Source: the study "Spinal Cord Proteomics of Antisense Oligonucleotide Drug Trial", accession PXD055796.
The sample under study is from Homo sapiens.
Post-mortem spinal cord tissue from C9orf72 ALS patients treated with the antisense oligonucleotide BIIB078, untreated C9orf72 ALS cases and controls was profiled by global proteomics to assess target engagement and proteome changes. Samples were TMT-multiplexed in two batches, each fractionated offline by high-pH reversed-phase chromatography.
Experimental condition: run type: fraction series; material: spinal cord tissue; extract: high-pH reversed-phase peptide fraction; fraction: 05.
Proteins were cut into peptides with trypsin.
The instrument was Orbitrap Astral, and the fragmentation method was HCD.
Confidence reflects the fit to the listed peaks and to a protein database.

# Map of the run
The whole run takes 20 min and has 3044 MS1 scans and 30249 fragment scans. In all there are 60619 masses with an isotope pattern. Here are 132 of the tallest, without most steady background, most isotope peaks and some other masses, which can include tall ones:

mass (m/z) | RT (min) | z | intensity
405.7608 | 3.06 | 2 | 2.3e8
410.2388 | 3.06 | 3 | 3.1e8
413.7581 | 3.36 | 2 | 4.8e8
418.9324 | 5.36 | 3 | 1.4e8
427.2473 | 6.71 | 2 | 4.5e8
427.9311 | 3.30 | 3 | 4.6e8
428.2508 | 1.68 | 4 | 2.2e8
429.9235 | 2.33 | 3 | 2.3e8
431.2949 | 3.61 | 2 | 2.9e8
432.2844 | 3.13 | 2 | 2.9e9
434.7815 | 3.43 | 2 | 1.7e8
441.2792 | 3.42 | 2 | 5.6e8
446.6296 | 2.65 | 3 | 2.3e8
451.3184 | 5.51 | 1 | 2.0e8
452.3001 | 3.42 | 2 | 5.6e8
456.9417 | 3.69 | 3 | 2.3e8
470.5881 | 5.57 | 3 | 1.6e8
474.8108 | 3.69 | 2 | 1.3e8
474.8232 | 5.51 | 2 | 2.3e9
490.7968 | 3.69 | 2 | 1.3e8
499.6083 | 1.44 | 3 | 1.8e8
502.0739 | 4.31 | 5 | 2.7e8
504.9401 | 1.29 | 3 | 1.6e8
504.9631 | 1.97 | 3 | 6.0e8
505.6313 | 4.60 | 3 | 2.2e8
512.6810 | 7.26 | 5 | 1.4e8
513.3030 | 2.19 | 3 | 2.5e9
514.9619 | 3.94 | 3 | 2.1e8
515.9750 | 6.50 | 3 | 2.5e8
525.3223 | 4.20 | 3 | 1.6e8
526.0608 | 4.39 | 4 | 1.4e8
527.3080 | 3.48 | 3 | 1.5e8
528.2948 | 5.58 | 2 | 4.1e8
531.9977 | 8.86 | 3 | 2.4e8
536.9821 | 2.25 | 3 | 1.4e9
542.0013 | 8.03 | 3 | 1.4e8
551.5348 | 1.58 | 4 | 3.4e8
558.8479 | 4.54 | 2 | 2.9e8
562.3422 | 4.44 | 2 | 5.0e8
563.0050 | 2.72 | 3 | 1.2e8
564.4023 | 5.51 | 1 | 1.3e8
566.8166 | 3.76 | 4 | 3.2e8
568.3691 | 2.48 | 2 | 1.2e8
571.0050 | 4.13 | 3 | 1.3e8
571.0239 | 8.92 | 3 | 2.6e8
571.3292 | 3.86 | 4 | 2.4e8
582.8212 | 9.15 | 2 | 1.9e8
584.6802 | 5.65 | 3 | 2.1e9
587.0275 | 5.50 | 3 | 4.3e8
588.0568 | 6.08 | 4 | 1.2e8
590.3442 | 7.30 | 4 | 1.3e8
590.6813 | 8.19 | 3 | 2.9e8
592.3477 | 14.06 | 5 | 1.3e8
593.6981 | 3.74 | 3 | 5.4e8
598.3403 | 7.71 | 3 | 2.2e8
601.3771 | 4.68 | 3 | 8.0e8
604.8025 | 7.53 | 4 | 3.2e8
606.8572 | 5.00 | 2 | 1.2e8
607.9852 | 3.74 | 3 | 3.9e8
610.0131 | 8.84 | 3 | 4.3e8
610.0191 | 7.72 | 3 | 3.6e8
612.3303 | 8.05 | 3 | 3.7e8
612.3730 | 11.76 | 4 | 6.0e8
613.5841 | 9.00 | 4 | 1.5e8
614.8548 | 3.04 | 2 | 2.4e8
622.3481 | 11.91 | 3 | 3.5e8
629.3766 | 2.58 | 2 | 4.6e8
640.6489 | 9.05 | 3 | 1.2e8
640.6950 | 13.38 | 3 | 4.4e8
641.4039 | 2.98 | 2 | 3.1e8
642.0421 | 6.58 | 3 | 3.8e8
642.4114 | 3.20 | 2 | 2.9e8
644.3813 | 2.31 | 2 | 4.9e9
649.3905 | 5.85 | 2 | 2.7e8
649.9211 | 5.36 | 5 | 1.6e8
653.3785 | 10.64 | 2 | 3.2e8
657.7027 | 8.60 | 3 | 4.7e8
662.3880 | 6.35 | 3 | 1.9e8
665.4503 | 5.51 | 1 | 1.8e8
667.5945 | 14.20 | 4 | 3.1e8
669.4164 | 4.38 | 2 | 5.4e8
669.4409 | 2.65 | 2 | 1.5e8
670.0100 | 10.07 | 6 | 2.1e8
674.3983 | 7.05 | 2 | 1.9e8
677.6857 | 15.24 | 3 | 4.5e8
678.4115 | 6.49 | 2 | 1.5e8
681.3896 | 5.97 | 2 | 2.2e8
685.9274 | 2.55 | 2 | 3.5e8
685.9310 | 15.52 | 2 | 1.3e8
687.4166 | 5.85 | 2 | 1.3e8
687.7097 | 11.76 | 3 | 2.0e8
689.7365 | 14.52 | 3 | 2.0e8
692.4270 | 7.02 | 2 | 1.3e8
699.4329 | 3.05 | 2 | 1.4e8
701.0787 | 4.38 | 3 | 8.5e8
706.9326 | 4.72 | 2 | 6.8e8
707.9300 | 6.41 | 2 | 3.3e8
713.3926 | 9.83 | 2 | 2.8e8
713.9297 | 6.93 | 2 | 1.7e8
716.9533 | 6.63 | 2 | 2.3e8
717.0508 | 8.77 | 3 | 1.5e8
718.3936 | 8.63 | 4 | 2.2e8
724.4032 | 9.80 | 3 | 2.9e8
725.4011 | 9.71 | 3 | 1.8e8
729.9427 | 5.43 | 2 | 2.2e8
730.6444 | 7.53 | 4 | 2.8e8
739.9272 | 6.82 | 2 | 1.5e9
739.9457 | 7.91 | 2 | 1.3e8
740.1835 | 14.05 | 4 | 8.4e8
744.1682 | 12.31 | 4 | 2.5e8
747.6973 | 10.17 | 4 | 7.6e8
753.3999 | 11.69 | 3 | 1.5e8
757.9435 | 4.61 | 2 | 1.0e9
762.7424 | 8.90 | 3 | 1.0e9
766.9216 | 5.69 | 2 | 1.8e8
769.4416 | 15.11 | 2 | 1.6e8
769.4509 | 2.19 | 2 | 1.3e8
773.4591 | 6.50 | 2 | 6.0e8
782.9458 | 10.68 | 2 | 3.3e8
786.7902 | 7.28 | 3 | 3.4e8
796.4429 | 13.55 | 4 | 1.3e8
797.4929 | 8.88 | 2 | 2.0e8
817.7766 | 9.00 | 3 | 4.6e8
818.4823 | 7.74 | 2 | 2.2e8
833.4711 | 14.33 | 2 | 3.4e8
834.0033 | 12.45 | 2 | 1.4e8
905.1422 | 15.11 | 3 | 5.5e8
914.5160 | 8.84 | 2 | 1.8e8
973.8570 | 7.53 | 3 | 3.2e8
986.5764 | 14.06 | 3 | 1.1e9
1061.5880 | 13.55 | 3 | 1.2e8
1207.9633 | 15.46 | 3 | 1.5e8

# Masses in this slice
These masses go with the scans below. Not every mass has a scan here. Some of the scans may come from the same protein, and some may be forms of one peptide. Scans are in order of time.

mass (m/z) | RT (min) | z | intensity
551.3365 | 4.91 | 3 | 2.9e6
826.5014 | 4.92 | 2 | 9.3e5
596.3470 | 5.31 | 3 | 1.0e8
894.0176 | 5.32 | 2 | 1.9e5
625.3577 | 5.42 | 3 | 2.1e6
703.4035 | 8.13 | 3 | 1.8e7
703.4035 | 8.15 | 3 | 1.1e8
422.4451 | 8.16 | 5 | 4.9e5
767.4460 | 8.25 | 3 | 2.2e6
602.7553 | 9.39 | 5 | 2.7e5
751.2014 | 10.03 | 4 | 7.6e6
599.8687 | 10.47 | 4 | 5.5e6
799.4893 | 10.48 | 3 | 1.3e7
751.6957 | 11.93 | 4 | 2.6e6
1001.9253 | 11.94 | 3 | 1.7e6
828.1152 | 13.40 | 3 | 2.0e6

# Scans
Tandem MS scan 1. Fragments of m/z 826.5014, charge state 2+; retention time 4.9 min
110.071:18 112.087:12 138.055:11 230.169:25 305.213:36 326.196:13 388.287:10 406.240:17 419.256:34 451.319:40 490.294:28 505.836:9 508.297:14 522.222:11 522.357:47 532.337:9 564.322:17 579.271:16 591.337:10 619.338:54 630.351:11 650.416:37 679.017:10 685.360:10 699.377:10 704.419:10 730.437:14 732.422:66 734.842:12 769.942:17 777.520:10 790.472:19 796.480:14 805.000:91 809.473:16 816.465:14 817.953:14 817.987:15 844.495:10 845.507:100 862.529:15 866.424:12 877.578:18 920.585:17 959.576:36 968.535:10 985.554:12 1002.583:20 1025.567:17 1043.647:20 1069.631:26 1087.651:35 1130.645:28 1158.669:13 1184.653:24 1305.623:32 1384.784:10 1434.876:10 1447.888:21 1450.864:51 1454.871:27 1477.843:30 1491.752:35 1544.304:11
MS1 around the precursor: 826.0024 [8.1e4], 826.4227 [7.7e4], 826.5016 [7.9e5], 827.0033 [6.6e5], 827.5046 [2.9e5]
What it could be:
  [TMTpro]-NAELLR[Deamidated]QAK[TMTpro], high, 90%
Protein: Glial fibrillary acidic protein (GFAP, P14136)
Fragment ions:
110.071 18 ?
112.087 12 ?
138.055 11 ?
230.169 25 ?
305.213 36 whole tag
326.196 13 ?
388.287 10 ?
406.240 17 ?
419.256 34 b1
451.319 40 y1
490.294 28 b2
505.836 9 ?
508.297 14 ?
522.222 11 ?
522.357 47 y2
532.337 9 ?
564.322 17 ?
579.271 16 ?
591.337 10 a3
619.338 54 b3
630.351 11 ?
650.416 37 y3
679.017 10 ?
685.360 10 ?
699.377 10 ?
704.419 10 ?
730.437 14 ?
732.422 66 b4
734.842 12 ?
769.942 17 ?
777.520 10 ?
790.472 19 y4-NH3
796.480 14 ?
805.000 91 ?
809.473 16 ?
816.465 14 ?
817.953 14 ?
817.987 15 precursor-NH3^2+
844.495 10 ?
845.507 100 b5
862.529 15 ?
866.424 12 ?
877.578 18 ?
920.585 17 y5
959.576 36 ?
968.535 10 ?
985.554 12 b6-NH3
1002.583 20 b6
1025.567 17 ?
1043.647 20 ?
1069.631 26 ?
1087.651 35 ?
1130.645 28 b7
1158.669 13 ?
1184.653 24 b8-NH3
1305.623 32 ?
1384.784 10 ?
1434.876 10 ?
1447.888 21 ?
1450.864 51 ?
1454.871 27 ?
1477.843 30 ?
1491.752 35 ?
1544.304 11 ?

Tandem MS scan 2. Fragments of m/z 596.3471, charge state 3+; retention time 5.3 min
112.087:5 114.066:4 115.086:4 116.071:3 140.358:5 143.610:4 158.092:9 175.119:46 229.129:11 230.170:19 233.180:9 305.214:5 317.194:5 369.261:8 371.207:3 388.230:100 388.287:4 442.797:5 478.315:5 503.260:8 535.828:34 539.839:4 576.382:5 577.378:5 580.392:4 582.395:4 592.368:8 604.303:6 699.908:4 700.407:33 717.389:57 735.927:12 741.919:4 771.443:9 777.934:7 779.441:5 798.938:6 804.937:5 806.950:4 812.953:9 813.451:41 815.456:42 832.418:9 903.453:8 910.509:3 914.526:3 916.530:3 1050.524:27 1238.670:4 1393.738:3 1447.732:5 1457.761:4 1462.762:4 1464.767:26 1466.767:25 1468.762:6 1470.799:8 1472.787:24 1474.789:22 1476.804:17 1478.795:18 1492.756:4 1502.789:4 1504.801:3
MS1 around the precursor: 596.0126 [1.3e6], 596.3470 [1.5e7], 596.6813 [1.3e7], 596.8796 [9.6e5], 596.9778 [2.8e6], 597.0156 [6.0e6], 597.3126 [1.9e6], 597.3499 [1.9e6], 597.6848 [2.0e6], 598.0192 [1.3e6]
What it could be:
  [TMTpro]-K[TMTpro]FADLTDAAAR, very high, 99%
Protein: Glial fibrillary acidic protein (GFAP, P14136)
Fragment ions:
112.087 5 imm(R-NH3)
114.066 4 ?
115.086 4 ?
116.071 3 ?
140.358 5 ?
143.610 4 ?
158.092 9 y1-NH3
175.119 46 y1
229.129 11 y2-NH3
230.170 19 ?
233.180 9 ?
305.214 5 whole tag
317.194 5 y3
369.261 8 b1^2+
371.207 3 y4-NH3
388.230 100 y4
388.287 4 ?
442.797 5 b2^2+
478.315 5 b3^2+
503.260 8 y5
535.828 34 b4^2+
539.839 4 ?
576.382 5 ?
577.378 5 ?
580.392 4 ?
582.395 4 ?
592.368 8 b5^2+
604.303 6 y6
699.908 4 ?
700.407 33 b7^2+
717.389 57 y7
735.927 12 b8^2+
741.919 4 ?
771.443 9 b9^2+
777.934 7 ?
779.441 5 ?
798.938 6 ?
804.937 5 ?
806.950 4 ?
812.953 9 ?
813.451 41 ?
815.456 42 ?
832.418 9 y8
903.453 8 y9
910.509 3 ?
914.526 3 ?
916.530 3 ?
1050.524 27 y10
1238.670 4 ?
1393.738 3 ?
1447.732 5 ?
1457.761 4 ?
1462.762 4 ?
1464.767 26 ?
1466.767 25 ?
1468.762 6 ?
1470.799 8 ?
1472.787 24 ?
1474.789 22 ?
1476.804 17 ?
1478.795 18 ?
1492.756 4 ?
1502.789 4 ?
1504.801 3 ?

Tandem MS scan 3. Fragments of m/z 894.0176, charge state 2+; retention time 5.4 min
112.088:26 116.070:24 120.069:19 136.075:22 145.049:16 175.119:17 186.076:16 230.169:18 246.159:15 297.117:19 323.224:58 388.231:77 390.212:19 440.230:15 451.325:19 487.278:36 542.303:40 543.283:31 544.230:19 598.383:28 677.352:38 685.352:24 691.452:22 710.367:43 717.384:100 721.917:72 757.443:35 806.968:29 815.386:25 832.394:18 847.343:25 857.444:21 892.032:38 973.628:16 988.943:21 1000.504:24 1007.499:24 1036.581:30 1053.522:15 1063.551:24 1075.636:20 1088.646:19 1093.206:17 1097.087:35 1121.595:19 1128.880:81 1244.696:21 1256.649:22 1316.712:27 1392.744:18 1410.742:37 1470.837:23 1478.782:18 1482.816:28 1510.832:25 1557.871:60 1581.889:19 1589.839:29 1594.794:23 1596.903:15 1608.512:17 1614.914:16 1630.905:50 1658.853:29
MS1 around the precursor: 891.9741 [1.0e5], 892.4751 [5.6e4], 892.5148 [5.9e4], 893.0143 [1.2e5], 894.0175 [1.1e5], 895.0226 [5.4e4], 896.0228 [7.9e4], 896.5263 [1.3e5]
The same neutral mass as scan 2, at another charge and at about the same time. Shared peaks include that scan's y1, y4 and y7.
What it could be:
  [TMTpro]-K[TMTpro]FADLTDAAAR, very high, 98%
Protein: Glial fibrillary acidic protein (GFAP, P14136)
Fragment ions:
112.088 26 imm(R-NH3)
116.070 24 ?
120.069 19 ?
136.075 22 ?
145.049 16 ?
175.119 17 y1
186.076 16 ?
230.169 18 ?
246.159 15 y2
297.117 19 ?
323.224 58 ?
388.231 77 y4
390.212 19 ?
440.230 15 ?
451.325 19 ?
487.278 36 ?
542.303 40 ?
543.283 31 ?
544.230 19 ?
598.383 28 ?
677.352 38 ?
685.352 24 ?
691.452 22 ?
710.367 43 ?
717.384 100 y7
721.917 72 ?
757.443 35 ?
806.968 29 b10^2+
815.386 25 y8-NH3
832.394 18 ?
847.343 25 ?
857.444 21 ?
892.032 38 ?
973.628 16 ?
988.943 21 ?
1000.504 24 ?
1007.499 24 ?
1036.581 30 ?
1053.522 15 ?
1063.551 24 ?
1075.636 20 ?
1088.646 19 ?
1093.206 17 ?
1097.087 35 ?
1121.595 19 ?
1128.880 81 ?
1244.696 21 ?
1256.649 22 ?
1316.712 27 ?
1392.744 18 ?
1410.742 37 ?
1470.837 23 b8
1478.782 18 ?
1482.816 28 ?
1510.832 25 ?
1557.871 60 ?
1581.889 19 ?
1589.839 29 ?
1594.794 23 ?
1596.903 15 ?
1608.512 17 ?
1614.914 16 ?
1630.905 50 ?
1658.853 29 ?

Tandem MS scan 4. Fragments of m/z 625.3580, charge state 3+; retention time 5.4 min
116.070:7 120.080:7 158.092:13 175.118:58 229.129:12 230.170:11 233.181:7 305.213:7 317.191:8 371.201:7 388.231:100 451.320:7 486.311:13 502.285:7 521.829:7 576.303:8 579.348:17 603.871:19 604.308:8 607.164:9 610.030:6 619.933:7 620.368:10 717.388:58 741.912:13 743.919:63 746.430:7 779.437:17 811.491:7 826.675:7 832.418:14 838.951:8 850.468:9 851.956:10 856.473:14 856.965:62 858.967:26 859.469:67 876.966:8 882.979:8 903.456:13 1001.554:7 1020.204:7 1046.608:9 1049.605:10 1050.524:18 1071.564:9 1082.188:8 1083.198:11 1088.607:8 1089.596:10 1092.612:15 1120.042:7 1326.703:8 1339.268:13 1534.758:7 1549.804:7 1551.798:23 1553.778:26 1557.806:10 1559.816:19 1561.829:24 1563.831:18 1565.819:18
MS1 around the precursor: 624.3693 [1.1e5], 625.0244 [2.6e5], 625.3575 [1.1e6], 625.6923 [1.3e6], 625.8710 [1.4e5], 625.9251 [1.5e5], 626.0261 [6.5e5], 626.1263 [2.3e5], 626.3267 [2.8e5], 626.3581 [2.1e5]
Compared with scan 3, the neutral mass is about 87.03 Da heavier. The peaks in common include scan 3's y1, y4 and y7. Moved by the same mass, divided by the ion's charge: that scan's b10^2+ to 850.468 (b11^2+ here).
What it could be:
  [TMTpro]-SK[TMTpro]FADLTDAAAR, very high, 99%
Protein: Glial fibrillary acidic protein (GFAP, P14136)
Fragment ions:
116.070 7 ?
120.080 7 imm(F)
158.092 13 y1-NH3
175.118 58 y1
229.129 12 y2-NH3
230.170 11 ?
233.181 7 ?
305.213 7 whole tag
317.191 8 y3
371.201 7 y4-NH3
388.231 100 y4
451.320 7 ?
486.311 13 b3^2+
502.285 7 ?
521.829 7 b4^2+
576.303 8 ?
579.348 17 b5^2+
603.871 19 ?
604.308 8 y6
607.164 9 ?
610.030 6 ?
619.933 7 ?
620.368 10 ?
717.388 58 y7
741.912 13 y11^2+
743.919 63 b8^2+
746.430 7 ?
779.437 17 b9^2+
811.491 7 ?
826.675 7 ?
832.418 14 y8
838.951 8 ?
850.468 9 b11^2+
851.956 10 ?
856.473 14 ?
856.965 62 ?
858.967 26 ?
859.469 67 ?
876.966 8 ?
882.979 8 ?
903.456 13 y9
1001.554 7 ?
1020.204 7 ?
1046.608 9 ?
1049.605 10 ?
1050.524 18 y10
1071.564 9 ?
1082.188 8 ?
1083.198 11 ?
1088.607 8 ?
1089.596 10 ?
1092.612 15 ?
1120.042 7 ?
1326.703 8 ?
1339.268 13 ?
1534.758 7 ?
1549.804 7 ?
1551.798 23 ?
1553.778 26 ?
1557.806 10 ?
1559.816 19 ?
1561.829 24 ?
1563.831 18 ?
1565.819 18 ?

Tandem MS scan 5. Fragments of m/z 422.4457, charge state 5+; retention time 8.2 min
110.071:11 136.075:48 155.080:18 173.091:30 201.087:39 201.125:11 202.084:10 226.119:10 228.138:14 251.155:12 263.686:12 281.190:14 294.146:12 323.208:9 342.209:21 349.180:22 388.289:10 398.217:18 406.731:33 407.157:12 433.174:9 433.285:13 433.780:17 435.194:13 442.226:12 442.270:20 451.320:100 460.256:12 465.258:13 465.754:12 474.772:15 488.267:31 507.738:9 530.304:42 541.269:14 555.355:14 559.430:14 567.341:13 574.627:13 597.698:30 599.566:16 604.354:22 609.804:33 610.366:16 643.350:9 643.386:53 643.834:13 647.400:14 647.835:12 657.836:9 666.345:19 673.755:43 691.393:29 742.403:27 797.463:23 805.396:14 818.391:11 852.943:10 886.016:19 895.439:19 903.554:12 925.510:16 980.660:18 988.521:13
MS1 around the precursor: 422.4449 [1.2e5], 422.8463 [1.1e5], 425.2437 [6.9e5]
What it could be:
  [TMTpro]-HLQEYQDLLNVK[TMTpro], very high, 99%
Protein: Glial fibrillary acidic protein (GFAP, P14136)
Fragment ions:
110.071 11 imm(H)
136.075 48 imm(Y)
155.080 18 ?
173.091 30 ?
201.087 39 ?
201.125 11 ?
202.084 10 ?
226.119 10 ?
228.138 14 ?
251.155 12 ?
263.686 12 ?
281.190 14 ?
294.146 12 ?
323.208 9 ?
342.209 21 b3^2+
349.180 22 ?
388.289 10 ?
398.217 18 b4-NH3^2+
406.731 33 b4^2+
407.157 12 internal YQD
433.174 9 ?
433.285 13 ?
433.780 17 ?
435.194 13 ?
442.226 12 ?
442.270 20 b1
451.320 100 y1
460.256 12 ?
465.258 13 ?
465.754 12 ?
474.772 15 ?
488.267 31 b5^2+
507.738 9 ?
530.304 42 ?
541.269 14 ?
555.355 14 b2
559.430 14 ?
567.341 13 y7^2+
574.627 13 ?
597.698 30 ?
599.566 16 ?
604.354 22 ?
609.804 33 b7^2+
610.366 16 ?
643.350 9 ?
643.386 53 ?
643.834 13 ?
647.400 14 y3-NH3
647.835 12 ?
657.836 9 b8-NH3^2+
666.345 19 b8^2+
673.755 43 ?
691.393 29 ?
742.403 27 ?
797.463 23 ?
805.396 14 ?
818.391 11 ?
852.943 10 ?
886.016 19 ?
895.439 19 ?
903.554 12 ?
925.510 16 ?
980.660 18 ?
988.521 13 ?

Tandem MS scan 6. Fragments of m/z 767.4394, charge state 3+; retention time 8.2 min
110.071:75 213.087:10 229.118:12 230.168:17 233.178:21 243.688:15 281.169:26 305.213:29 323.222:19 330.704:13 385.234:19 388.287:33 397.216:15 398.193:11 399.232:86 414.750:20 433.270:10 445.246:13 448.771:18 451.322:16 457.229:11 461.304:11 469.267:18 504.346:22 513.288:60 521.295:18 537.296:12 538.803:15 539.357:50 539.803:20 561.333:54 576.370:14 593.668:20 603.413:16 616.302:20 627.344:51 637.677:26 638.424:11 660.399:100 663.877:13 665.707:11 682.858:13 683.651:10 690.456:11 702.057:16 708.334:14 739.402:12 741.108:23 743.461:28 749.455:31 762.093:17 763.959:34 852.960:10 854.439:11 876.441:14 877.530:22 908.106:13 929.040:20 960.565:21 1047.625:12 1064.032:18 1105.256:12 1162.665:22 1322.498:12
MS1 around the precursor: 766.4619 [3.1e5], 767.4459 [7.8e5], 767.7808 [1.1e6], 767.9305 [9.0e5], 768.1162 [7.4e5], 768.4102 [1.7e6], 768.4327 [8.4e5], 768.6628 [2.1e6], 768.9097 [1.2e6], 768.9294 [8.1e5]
What it could be:
  [TMTpro]-QQVHVELDVAK[TMTpro]PDLT, very high, 99%
Protein: Glial fibrillary acidic protein (GFAP, P14136)
Fragment ions:
110.071 75 imm(H)
213.087 10 ?
229.118 12 ?
230.168 17 ?
233.178 21 ?
243.688 15 ?
281.169 26 ?
305.213 29 whole tag
323.222 19 ?
330.704 13 ?
385.234 19 ?
388.287 33 ?
397.216 15 ?
398.193 11 ?
399.232 86 b4^2+
414.750 20 ?
433.270 10 b1
445.246 13 ?
448.771 18 b5^2+
451.322 16 ?
457.229 11 internal VELD
461.304 11 ?
469.267 18 ?
504.346 22 ?
513.288 60 b6^2+
521.295 18 ?
537.296 12 ?
538.803 15 ?
539.357 50 ?
539.803 20 ?
561.333 54 b2
576.370 14 ?
593.668 20 ?
603.413 16 internal VAK[TMTpro]
616.302 20 ?
627.344 51 b8^2+
637.677 26 ?
638.424 11 ?
660.399 100 b3
663.877 13 ?
665.707 11 ?
682.858 13 ?
683.651 10 ?
690.456 11 ?
702.057 16 ?
708.334 14 ?
739.402 12 ?
741.108 23 ?
743.461 28 ?
749.455 31 ?
762.093 17 ?
763.959 34 ?
852.960 10 ?
854.439 11 ?
876.441 14 ?
877.530 22 y5
908.106 13 ?
929.040 20 ?
960.565 21 ?
1047.625 12 y7
1064.032 18 ?
1105.256 12 ?
1162.665 22 y8
1322.498 12 ?

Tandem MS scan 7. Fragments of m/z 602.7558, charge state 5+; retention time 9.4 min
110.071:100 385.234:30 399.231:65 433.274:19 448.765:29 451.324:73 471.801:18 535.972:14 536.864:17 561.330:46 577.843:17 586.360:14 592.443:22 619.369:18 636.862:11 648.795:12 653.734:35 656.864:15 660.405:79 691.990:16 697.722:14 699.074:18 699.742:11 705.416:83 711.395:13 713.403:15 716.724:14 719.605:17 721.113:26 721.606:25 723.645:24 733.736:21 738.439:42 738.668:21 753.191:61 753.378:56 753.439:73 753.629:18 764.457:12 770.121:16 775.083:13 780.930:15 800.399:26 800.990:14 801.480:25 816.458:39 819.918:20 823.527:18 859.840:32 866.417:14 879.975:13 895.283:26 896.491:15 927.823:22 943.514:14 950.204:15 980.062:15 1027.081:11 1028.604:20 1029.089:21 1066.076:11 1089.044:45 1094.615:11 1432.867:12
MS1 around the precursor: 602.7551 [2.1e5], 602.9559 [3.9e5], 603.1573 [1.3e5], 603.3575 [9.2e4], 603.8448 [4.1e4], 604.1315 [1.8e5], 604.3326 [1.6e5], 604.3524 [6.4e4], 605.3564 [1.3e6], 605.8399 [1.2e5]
What it could be:
  [TMTpro]-QQVHVELDVAK[TMTpro]PDLTAALK[TMTpro] with a sodium ion in place of a proton (+21.982 Da) (unlocalised), very low, 35%
Protein: Glial fibrillary acidic protein (GFAP, P14136), if the peptide is right
Fragment ions:
110.071 100 imm(H)
385.234 30 ?
399.231 65 b4^2+
433.274 19 b1
448.765 29 b5^2+
451.324 73 y1
471.801 18 ?
535.972 14 ?
536.864 17 ?
561.330 46 b2
577.843 17 y8^2+
586.360 14 y11^3+
592.443 22 ?
619.369 18 b11^3+
636.862 11 ?
648.795 12 ?
653.734 35 ?
656.864 15 ?
660.405 79 b3
691.990 16 ?
697.722 14 ?
699.074 18 ?
699.742 11 ?
705.416 83 y14^3+
711.395 13 ?
713.403 15 ?
716.724 14 ?
719.605 17 ?
721.113 26 ?
721.606 25 ?
723.645 24 ?
733.736 21 ?
738.439 42 y15^3+
738.668 21 ?
753.191 61 precursor^4+
753.378 56 ?
753.439 73 precursor^4+ 13C
753.629 18 ?
764.457 12 ?
770.121 16 ?
775.083 13 ?
780.930 15 ?
800.399 26 ?
800.990 14 ?
801.480 25 ?
816.458 39 ?
819.918 20 ?
823.527 18 ?
859.840 32 y18^3+
866.417 14 ?
879.975 13 ?
895.283 26 ?
896.491 15 ?
927.823 22 ?
943.514 14 ?
950.204 15 ?
980.062 15 ?
1027.081 11 ?
1028.604 20 ?
1029.089 21 ?
1066.076 11 ?
1089.044 45 ?
1094.615 11 ?
1432.867 12 ?

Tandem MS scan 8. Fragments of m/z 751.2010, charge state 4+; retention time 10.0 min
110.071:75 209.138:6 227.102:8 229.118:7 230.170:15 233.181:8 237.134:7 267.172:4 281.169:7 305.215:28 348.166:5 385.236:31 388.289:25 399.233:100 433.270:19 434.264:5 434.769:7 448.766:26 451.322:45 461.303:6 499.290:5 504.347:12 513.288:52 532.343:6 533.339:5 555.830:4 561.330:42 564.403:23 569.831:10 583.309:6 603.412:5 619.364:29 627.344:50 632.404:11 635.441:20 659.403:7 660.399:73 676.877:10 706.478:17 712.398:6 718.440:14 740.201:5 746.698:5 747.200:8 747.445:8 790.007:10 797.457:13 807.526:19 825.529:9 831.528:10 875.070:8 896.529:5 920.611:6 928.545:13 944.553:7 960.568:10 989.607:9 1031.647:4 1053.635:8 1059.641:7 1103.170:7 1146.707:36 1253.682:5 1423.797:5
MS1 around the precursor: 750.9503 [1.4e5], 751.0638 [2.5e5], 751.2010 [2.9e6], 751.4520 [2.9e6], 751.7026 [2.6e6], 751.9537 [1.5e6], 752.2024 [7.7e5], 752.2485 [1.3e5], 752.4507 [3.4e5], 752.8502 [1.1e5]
What it could be: no confident match

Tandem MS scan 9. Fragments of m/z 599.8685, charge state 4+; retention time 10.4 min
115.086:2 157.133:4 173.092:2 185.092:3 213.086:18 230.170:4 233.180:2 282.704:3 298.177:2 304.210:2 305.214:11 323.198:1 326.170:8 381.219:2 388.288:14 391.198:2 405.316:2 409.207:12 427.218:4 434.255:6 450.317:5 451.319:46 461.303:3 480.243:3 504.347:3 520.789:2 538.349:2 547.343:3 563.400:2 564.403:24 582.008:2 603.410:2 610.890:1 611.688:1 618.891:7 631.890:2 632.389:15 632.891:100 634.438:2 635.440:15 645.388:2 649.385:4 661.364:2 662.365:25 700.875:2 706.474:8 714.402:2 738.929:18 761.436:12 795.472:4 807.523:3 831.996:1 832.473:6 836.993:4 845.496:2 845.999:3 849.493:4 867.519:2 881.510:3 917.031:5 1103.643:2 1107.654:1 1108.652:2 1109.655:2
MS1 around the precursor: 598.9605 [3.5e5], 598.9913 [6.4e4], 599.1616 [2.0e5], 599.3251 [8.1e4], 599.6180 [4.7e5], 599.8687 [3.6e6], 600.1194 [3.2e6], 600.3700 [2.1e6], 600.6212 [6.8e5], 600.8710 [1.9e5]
What it could be:
  [TMTpro]-ELDVAK[TMTpro]PDLTAALK[TMTpro], very high, 99%
Protein: Glial fibrillary acidic protein (GFAP, P14136)
Fragment ions:
115.086 2 ?
157.133 4 ?
173.092 2 internal TA
185.092 3 internal PD-CO
213.086 18 internal PD
230.170 4 ?
233.180 2 ?
282.704 3 y2^2+
298.177 2 ?
304.210 2 ?
305.214 11 whole tag
323.198 1 ?
326.170 8 internal PDL
381.219 2 ?
388.288 14 ?
391.198 2 ?
405.316 2 ?
409.207 12 ?
427.218 4 internal PDLT
434.255 6 b1
450.317 5 ?
451.319 46 y1
461.303 3 ?
480.243 3 ?
504.347 3 internal AK[TMTpro]
520.789 2 ?
538.349 2 ?
547.343 3 b2
563.400 2 ?
564.403 24 y2
582.008 2 ?
603.410 2 internal VAK[TMTpro]
610.890 1 ?
611.688 1 ?
618.891 7 ?
631.890 2 ?
632.389 15 ?
632.891 100 b6^2+
634.438 2 ?
635.440 15 y3
645.388 2 internal K[TMTpro]PD
649.385 4 ?
661.364 2 ?
662.365 25 b3
700.875 2 ?
706.474 8 y4
714.402 2 ?
738.929 18 b8^2+
761.436 12 b4
795.472 4 b9^2+
807.523 3 y5
831.996 1 ?
832.473 6 b5
836.993 4 b10-H2O^2+
845.496 2 ?
845.999 3 b10^2+
849.493 4 ?
867.519 2 ?
881.510 3 b11^2+
917.031 5 b12^2+
1103.643 2 ?
1107.654 1 ?
1108.652 2 ?
1109.655 2 ?

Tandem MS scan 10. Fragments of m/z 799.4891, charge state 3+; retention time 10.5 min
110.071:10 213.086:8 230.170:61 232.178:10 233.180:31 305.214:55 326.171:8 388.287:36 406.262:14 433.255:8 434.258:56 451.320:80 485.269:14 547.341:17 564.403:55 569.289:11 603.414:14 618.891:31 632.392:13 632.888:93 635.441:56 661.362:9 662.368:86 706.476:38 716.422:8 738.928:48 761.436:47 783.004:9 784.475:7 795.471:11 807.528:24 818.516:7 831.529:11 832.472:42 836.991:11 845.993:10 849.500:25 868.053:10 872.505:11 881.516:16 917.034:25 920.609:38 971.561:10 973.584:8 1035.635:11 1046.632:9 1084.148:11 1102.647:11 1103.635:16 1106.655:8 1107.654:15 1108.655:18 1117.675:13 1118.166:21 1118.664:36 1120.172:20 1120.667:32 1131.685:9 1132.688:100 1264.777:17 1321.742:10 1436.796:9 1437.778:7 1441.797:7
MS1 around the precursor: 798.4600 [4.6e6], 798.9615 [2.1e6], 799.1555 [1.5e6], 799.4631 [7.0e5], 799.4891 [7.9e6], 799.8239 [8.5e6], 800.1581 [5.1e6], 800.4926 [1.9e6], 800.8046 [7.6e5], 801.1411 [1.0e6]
The same neutral mass as scan 9, in a different charge state and at about the same time. The peaks in common include that scan's b10^2+, b11^2+, b12^2+, y1, y2, y3, y4 and y5.
What it could be:
  [TMTpro]-ELDVAK[TMTpro]PDLTAALK[TMTpro], very high, 99%
Protein: Glial fibrillary acidic protein (GFAP, P14136)
Fragment ions:
110.071 10 ?
213.086 8 internal PD
230.170 61 ?
232.178 10 ?
233.180 31 ?
305.214 55 whole tag
326.171 8 internal PDL
388.287 36 ?
406.262 14 a1
433.255 8 ?
434.258 56 b1
451.320 80 y1
485.269 14 ?
547.341 17 b2
564.403 55 y2
569.289 11 internal PDLTAA
603.414 14 internal VAK[TMTpro]
618.891 31 ?
632.392 13 ?
632.888 93 b6^2+
635.441 56 y3
661.362 9 ?
662.368 86 b3
706.476 38 y4
716.422 8 internal AK[TMTpro]PD
738.928 48 b8^2+
761.436 47 b4
783.004 9 y9^2+
784.475 7 ?
795.471 11 b9^2+
807.528 24 y5
818.516 7 y10^2+
831.529 11 ?
832.472 42 b5
836.991 11 b10-H2O^2+
845.993 10 b10^2+
849.500 25 ?
868.053 10 y11^2+
872.505 11 b11-H2O^2+
881.516 16 b11^2+
917.034 25 b12^2+
920.609 38 y6
971.561 10 ?
973.584 8 b13^2+
1035.635 11 y7
1046.632 9 ?
1084.148 11 ?
1102.647 11 ?
1103.635 16 ?
1106.655 8 ?
1107.654 15 ?
1108.655 18 ?
1117.675 13 ?
1118.166 21 ?
1118.664 36 ?
1120.172 20 ?
1120.667 32 ?
1131.685 9 ?
1132.688 100 y8
1264.777 17 b6
1321.742 10 ?
1436.796 9 ?
1437.778 7 ?
1441.797 7 ?

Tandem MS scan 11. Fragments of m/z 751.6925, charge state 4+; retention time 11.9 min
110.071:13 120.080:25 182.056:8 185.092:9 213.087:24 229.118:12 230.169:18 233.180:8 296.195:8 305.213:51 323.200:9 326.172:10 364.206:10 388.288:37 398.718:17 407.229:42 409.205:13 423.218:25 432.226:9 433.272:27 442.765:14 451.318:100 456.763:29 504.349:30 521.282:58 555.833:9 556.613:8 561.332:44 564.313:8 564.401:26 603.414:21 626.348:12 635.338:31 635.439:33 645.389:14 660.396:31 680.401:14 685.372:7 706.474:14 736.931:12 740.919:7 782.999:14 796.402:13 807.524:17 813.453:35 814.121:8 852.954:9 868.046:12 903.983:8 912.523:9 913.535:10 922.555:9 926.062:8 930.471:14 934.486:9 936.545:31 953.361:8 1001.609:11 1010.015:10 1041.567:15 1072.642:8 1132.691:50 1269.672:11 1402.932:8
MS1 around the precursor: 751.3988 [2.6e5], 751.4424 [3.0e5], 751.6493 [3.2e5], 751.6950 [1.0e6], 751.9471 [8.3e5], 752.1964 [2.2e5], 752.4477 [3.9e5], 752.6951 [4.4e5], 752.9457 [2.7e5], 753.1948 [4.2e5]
Relative to scan 10, the neutral mass is about 607.30 Da heavier. Shared peaks include scan 10's y1, y2, y3, y4, y5, y8, y9^2+ and y11^2+. Shifted by that mass, divided by the ion's charge: that scan's b1 to 1041.567 (b6 here), b3 to 1269.672 (b8 here), b6^2+ to 936.545 (b11^2+ here).
What it could be:
  [TMTpro]-QQVH[Oxidation]VELDVAK[TMTpro]PDLTAALK[TMTpro], high, 90%
Protein: Glial fibrillary acidic protein (GFAP, P14136)
Fragment ions:
110.071 13 imm(H)
120.080 25 ?
182.056 8 ?
185.092 9 internal PD-CO
213.087 24 internal PD
229.118 12 internal VE
230.169 18 ?
233.180 8 ?
296.195 8 ?
305.213 51 whole tag
323.200 9 ?
326.172 10 internal PDL
364.206 10 ?
388.288 37 ?
398.718 17 b4-NH3^2+
407.229 42 b4^2+
409.205 13 ?
423.218 25 ?
432.226 9 ?
433.272 27 b1
442.765 14 ?
451.318 100 y1
456.763 29 b5^2+
504.349 30 internal AK[TMTpro]
521.282 58 b6^2+
555.833 9 ?
556.613 8 ?
561.332 44 b2
564.313 8 ?
564.401 26 y2
603.414 21 internal VAK[TMTpro]
626.348 12 ?
635.338 31 b8^2+
635.439 33 y3
645.389 14 internal K[TMTpro]PD
660.396 31 b3
680.401 14 ?
685.372 7 ?
706.474 14 y4
736.931 12 ?
740.919 7 ?
782.999 14 y9^2+
796.402 13 ?
807.524 17 y5
813.453 35 b4
814.121 8 b17^3+
852.954 9 ?
868.046 12 y11^2+
903.983 8 ?
912.523 9 b5
913.535 10 ?
922.555 9 ?
926.062 8 ?
930.471 14 ?
934.486 9 ?
936.545 31 b11^2+
953.361 8 ?
1001.609 11 ?
1010.015 10 ?
1041.567 15 b6
1072.642 8 ?
1132.691 50 y8
1269.672 11 b8
1402.932 8 ?

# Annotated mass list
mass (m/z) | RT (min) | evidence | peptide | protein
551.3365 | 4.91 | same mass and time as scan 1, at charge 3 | [TMTpro]-NAELLR[Deamidated]QAK[TMTpro] | GFAP
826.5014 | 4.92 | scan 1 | [TMTpro]-NAELLR[Deamidated]QAK[TMTpro] | GFAP
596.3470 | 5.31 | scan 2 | [TMTpro]-K[TMTpro]FADLTDAAAR | GFAP
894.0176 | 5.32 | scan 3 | [TMTpro]-K[TMTpro]FADLTDAAAR | GFAP
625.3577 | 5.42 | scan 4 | [TMTpro]-SK[TMTpro]FADLTDAAAR | GFAP
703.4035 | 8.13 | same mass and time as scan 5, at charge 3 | [TMTpro]-HLQEYQDLLNVK[TMTpro] | GFAP
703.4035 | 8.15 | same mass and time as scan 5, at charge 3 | [TMTpro]-HLQEYQDLLNVK[TMTpro] | GFAP
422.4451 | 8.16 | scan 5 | [TMTpro]-HLQEYQDLLNVK[TMTpro] | GFAP
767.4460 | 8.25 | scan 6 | [TMTpro]-QQVHVELDVAK[TMTpro]PDLT | GFAP
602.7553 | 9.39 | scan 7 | [TMTpro]-QQVHVELDVAK[TMTpro]PDLTAALK[TMTpro] + a sodium ion in place of a proton (+21.982 Da) (site open) (only a guess) | GFAP, if the peptide is right
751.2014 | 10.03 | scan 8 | unassigned | -
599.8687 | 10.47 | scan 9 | [TMTpro]-ELDVAK[TMTpro]PDLTAALK[TMTpro] | GFAP
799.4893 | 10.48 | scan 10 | [TMTpro]-ELDVAK[TMTpro]PDLTAALK[TMTpro] | GFAP
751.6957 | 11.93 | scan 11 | [TMTpro]-QQVH[Oxidation]VELDVAK[TMTpro]PDLTAALK[TMTpro] | GFAP
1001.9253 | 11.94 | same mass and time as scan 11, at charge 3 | [TMTpro]-QQVH[Oxidation]VELDVAK[TMTpro]PDLTAALK[TMTpro] | GFAP
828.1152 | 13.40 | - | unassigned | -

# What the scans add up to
- Scans 1, 2, 3, 4, 5, 6, 9, 10 and 11: 7 peptides of Glial fibrillary acidic protein (GFAP, P14136). These scans cover residues 218-236, 259-279 and 345-356 of its 432 residues. Scan 7 may belong here too.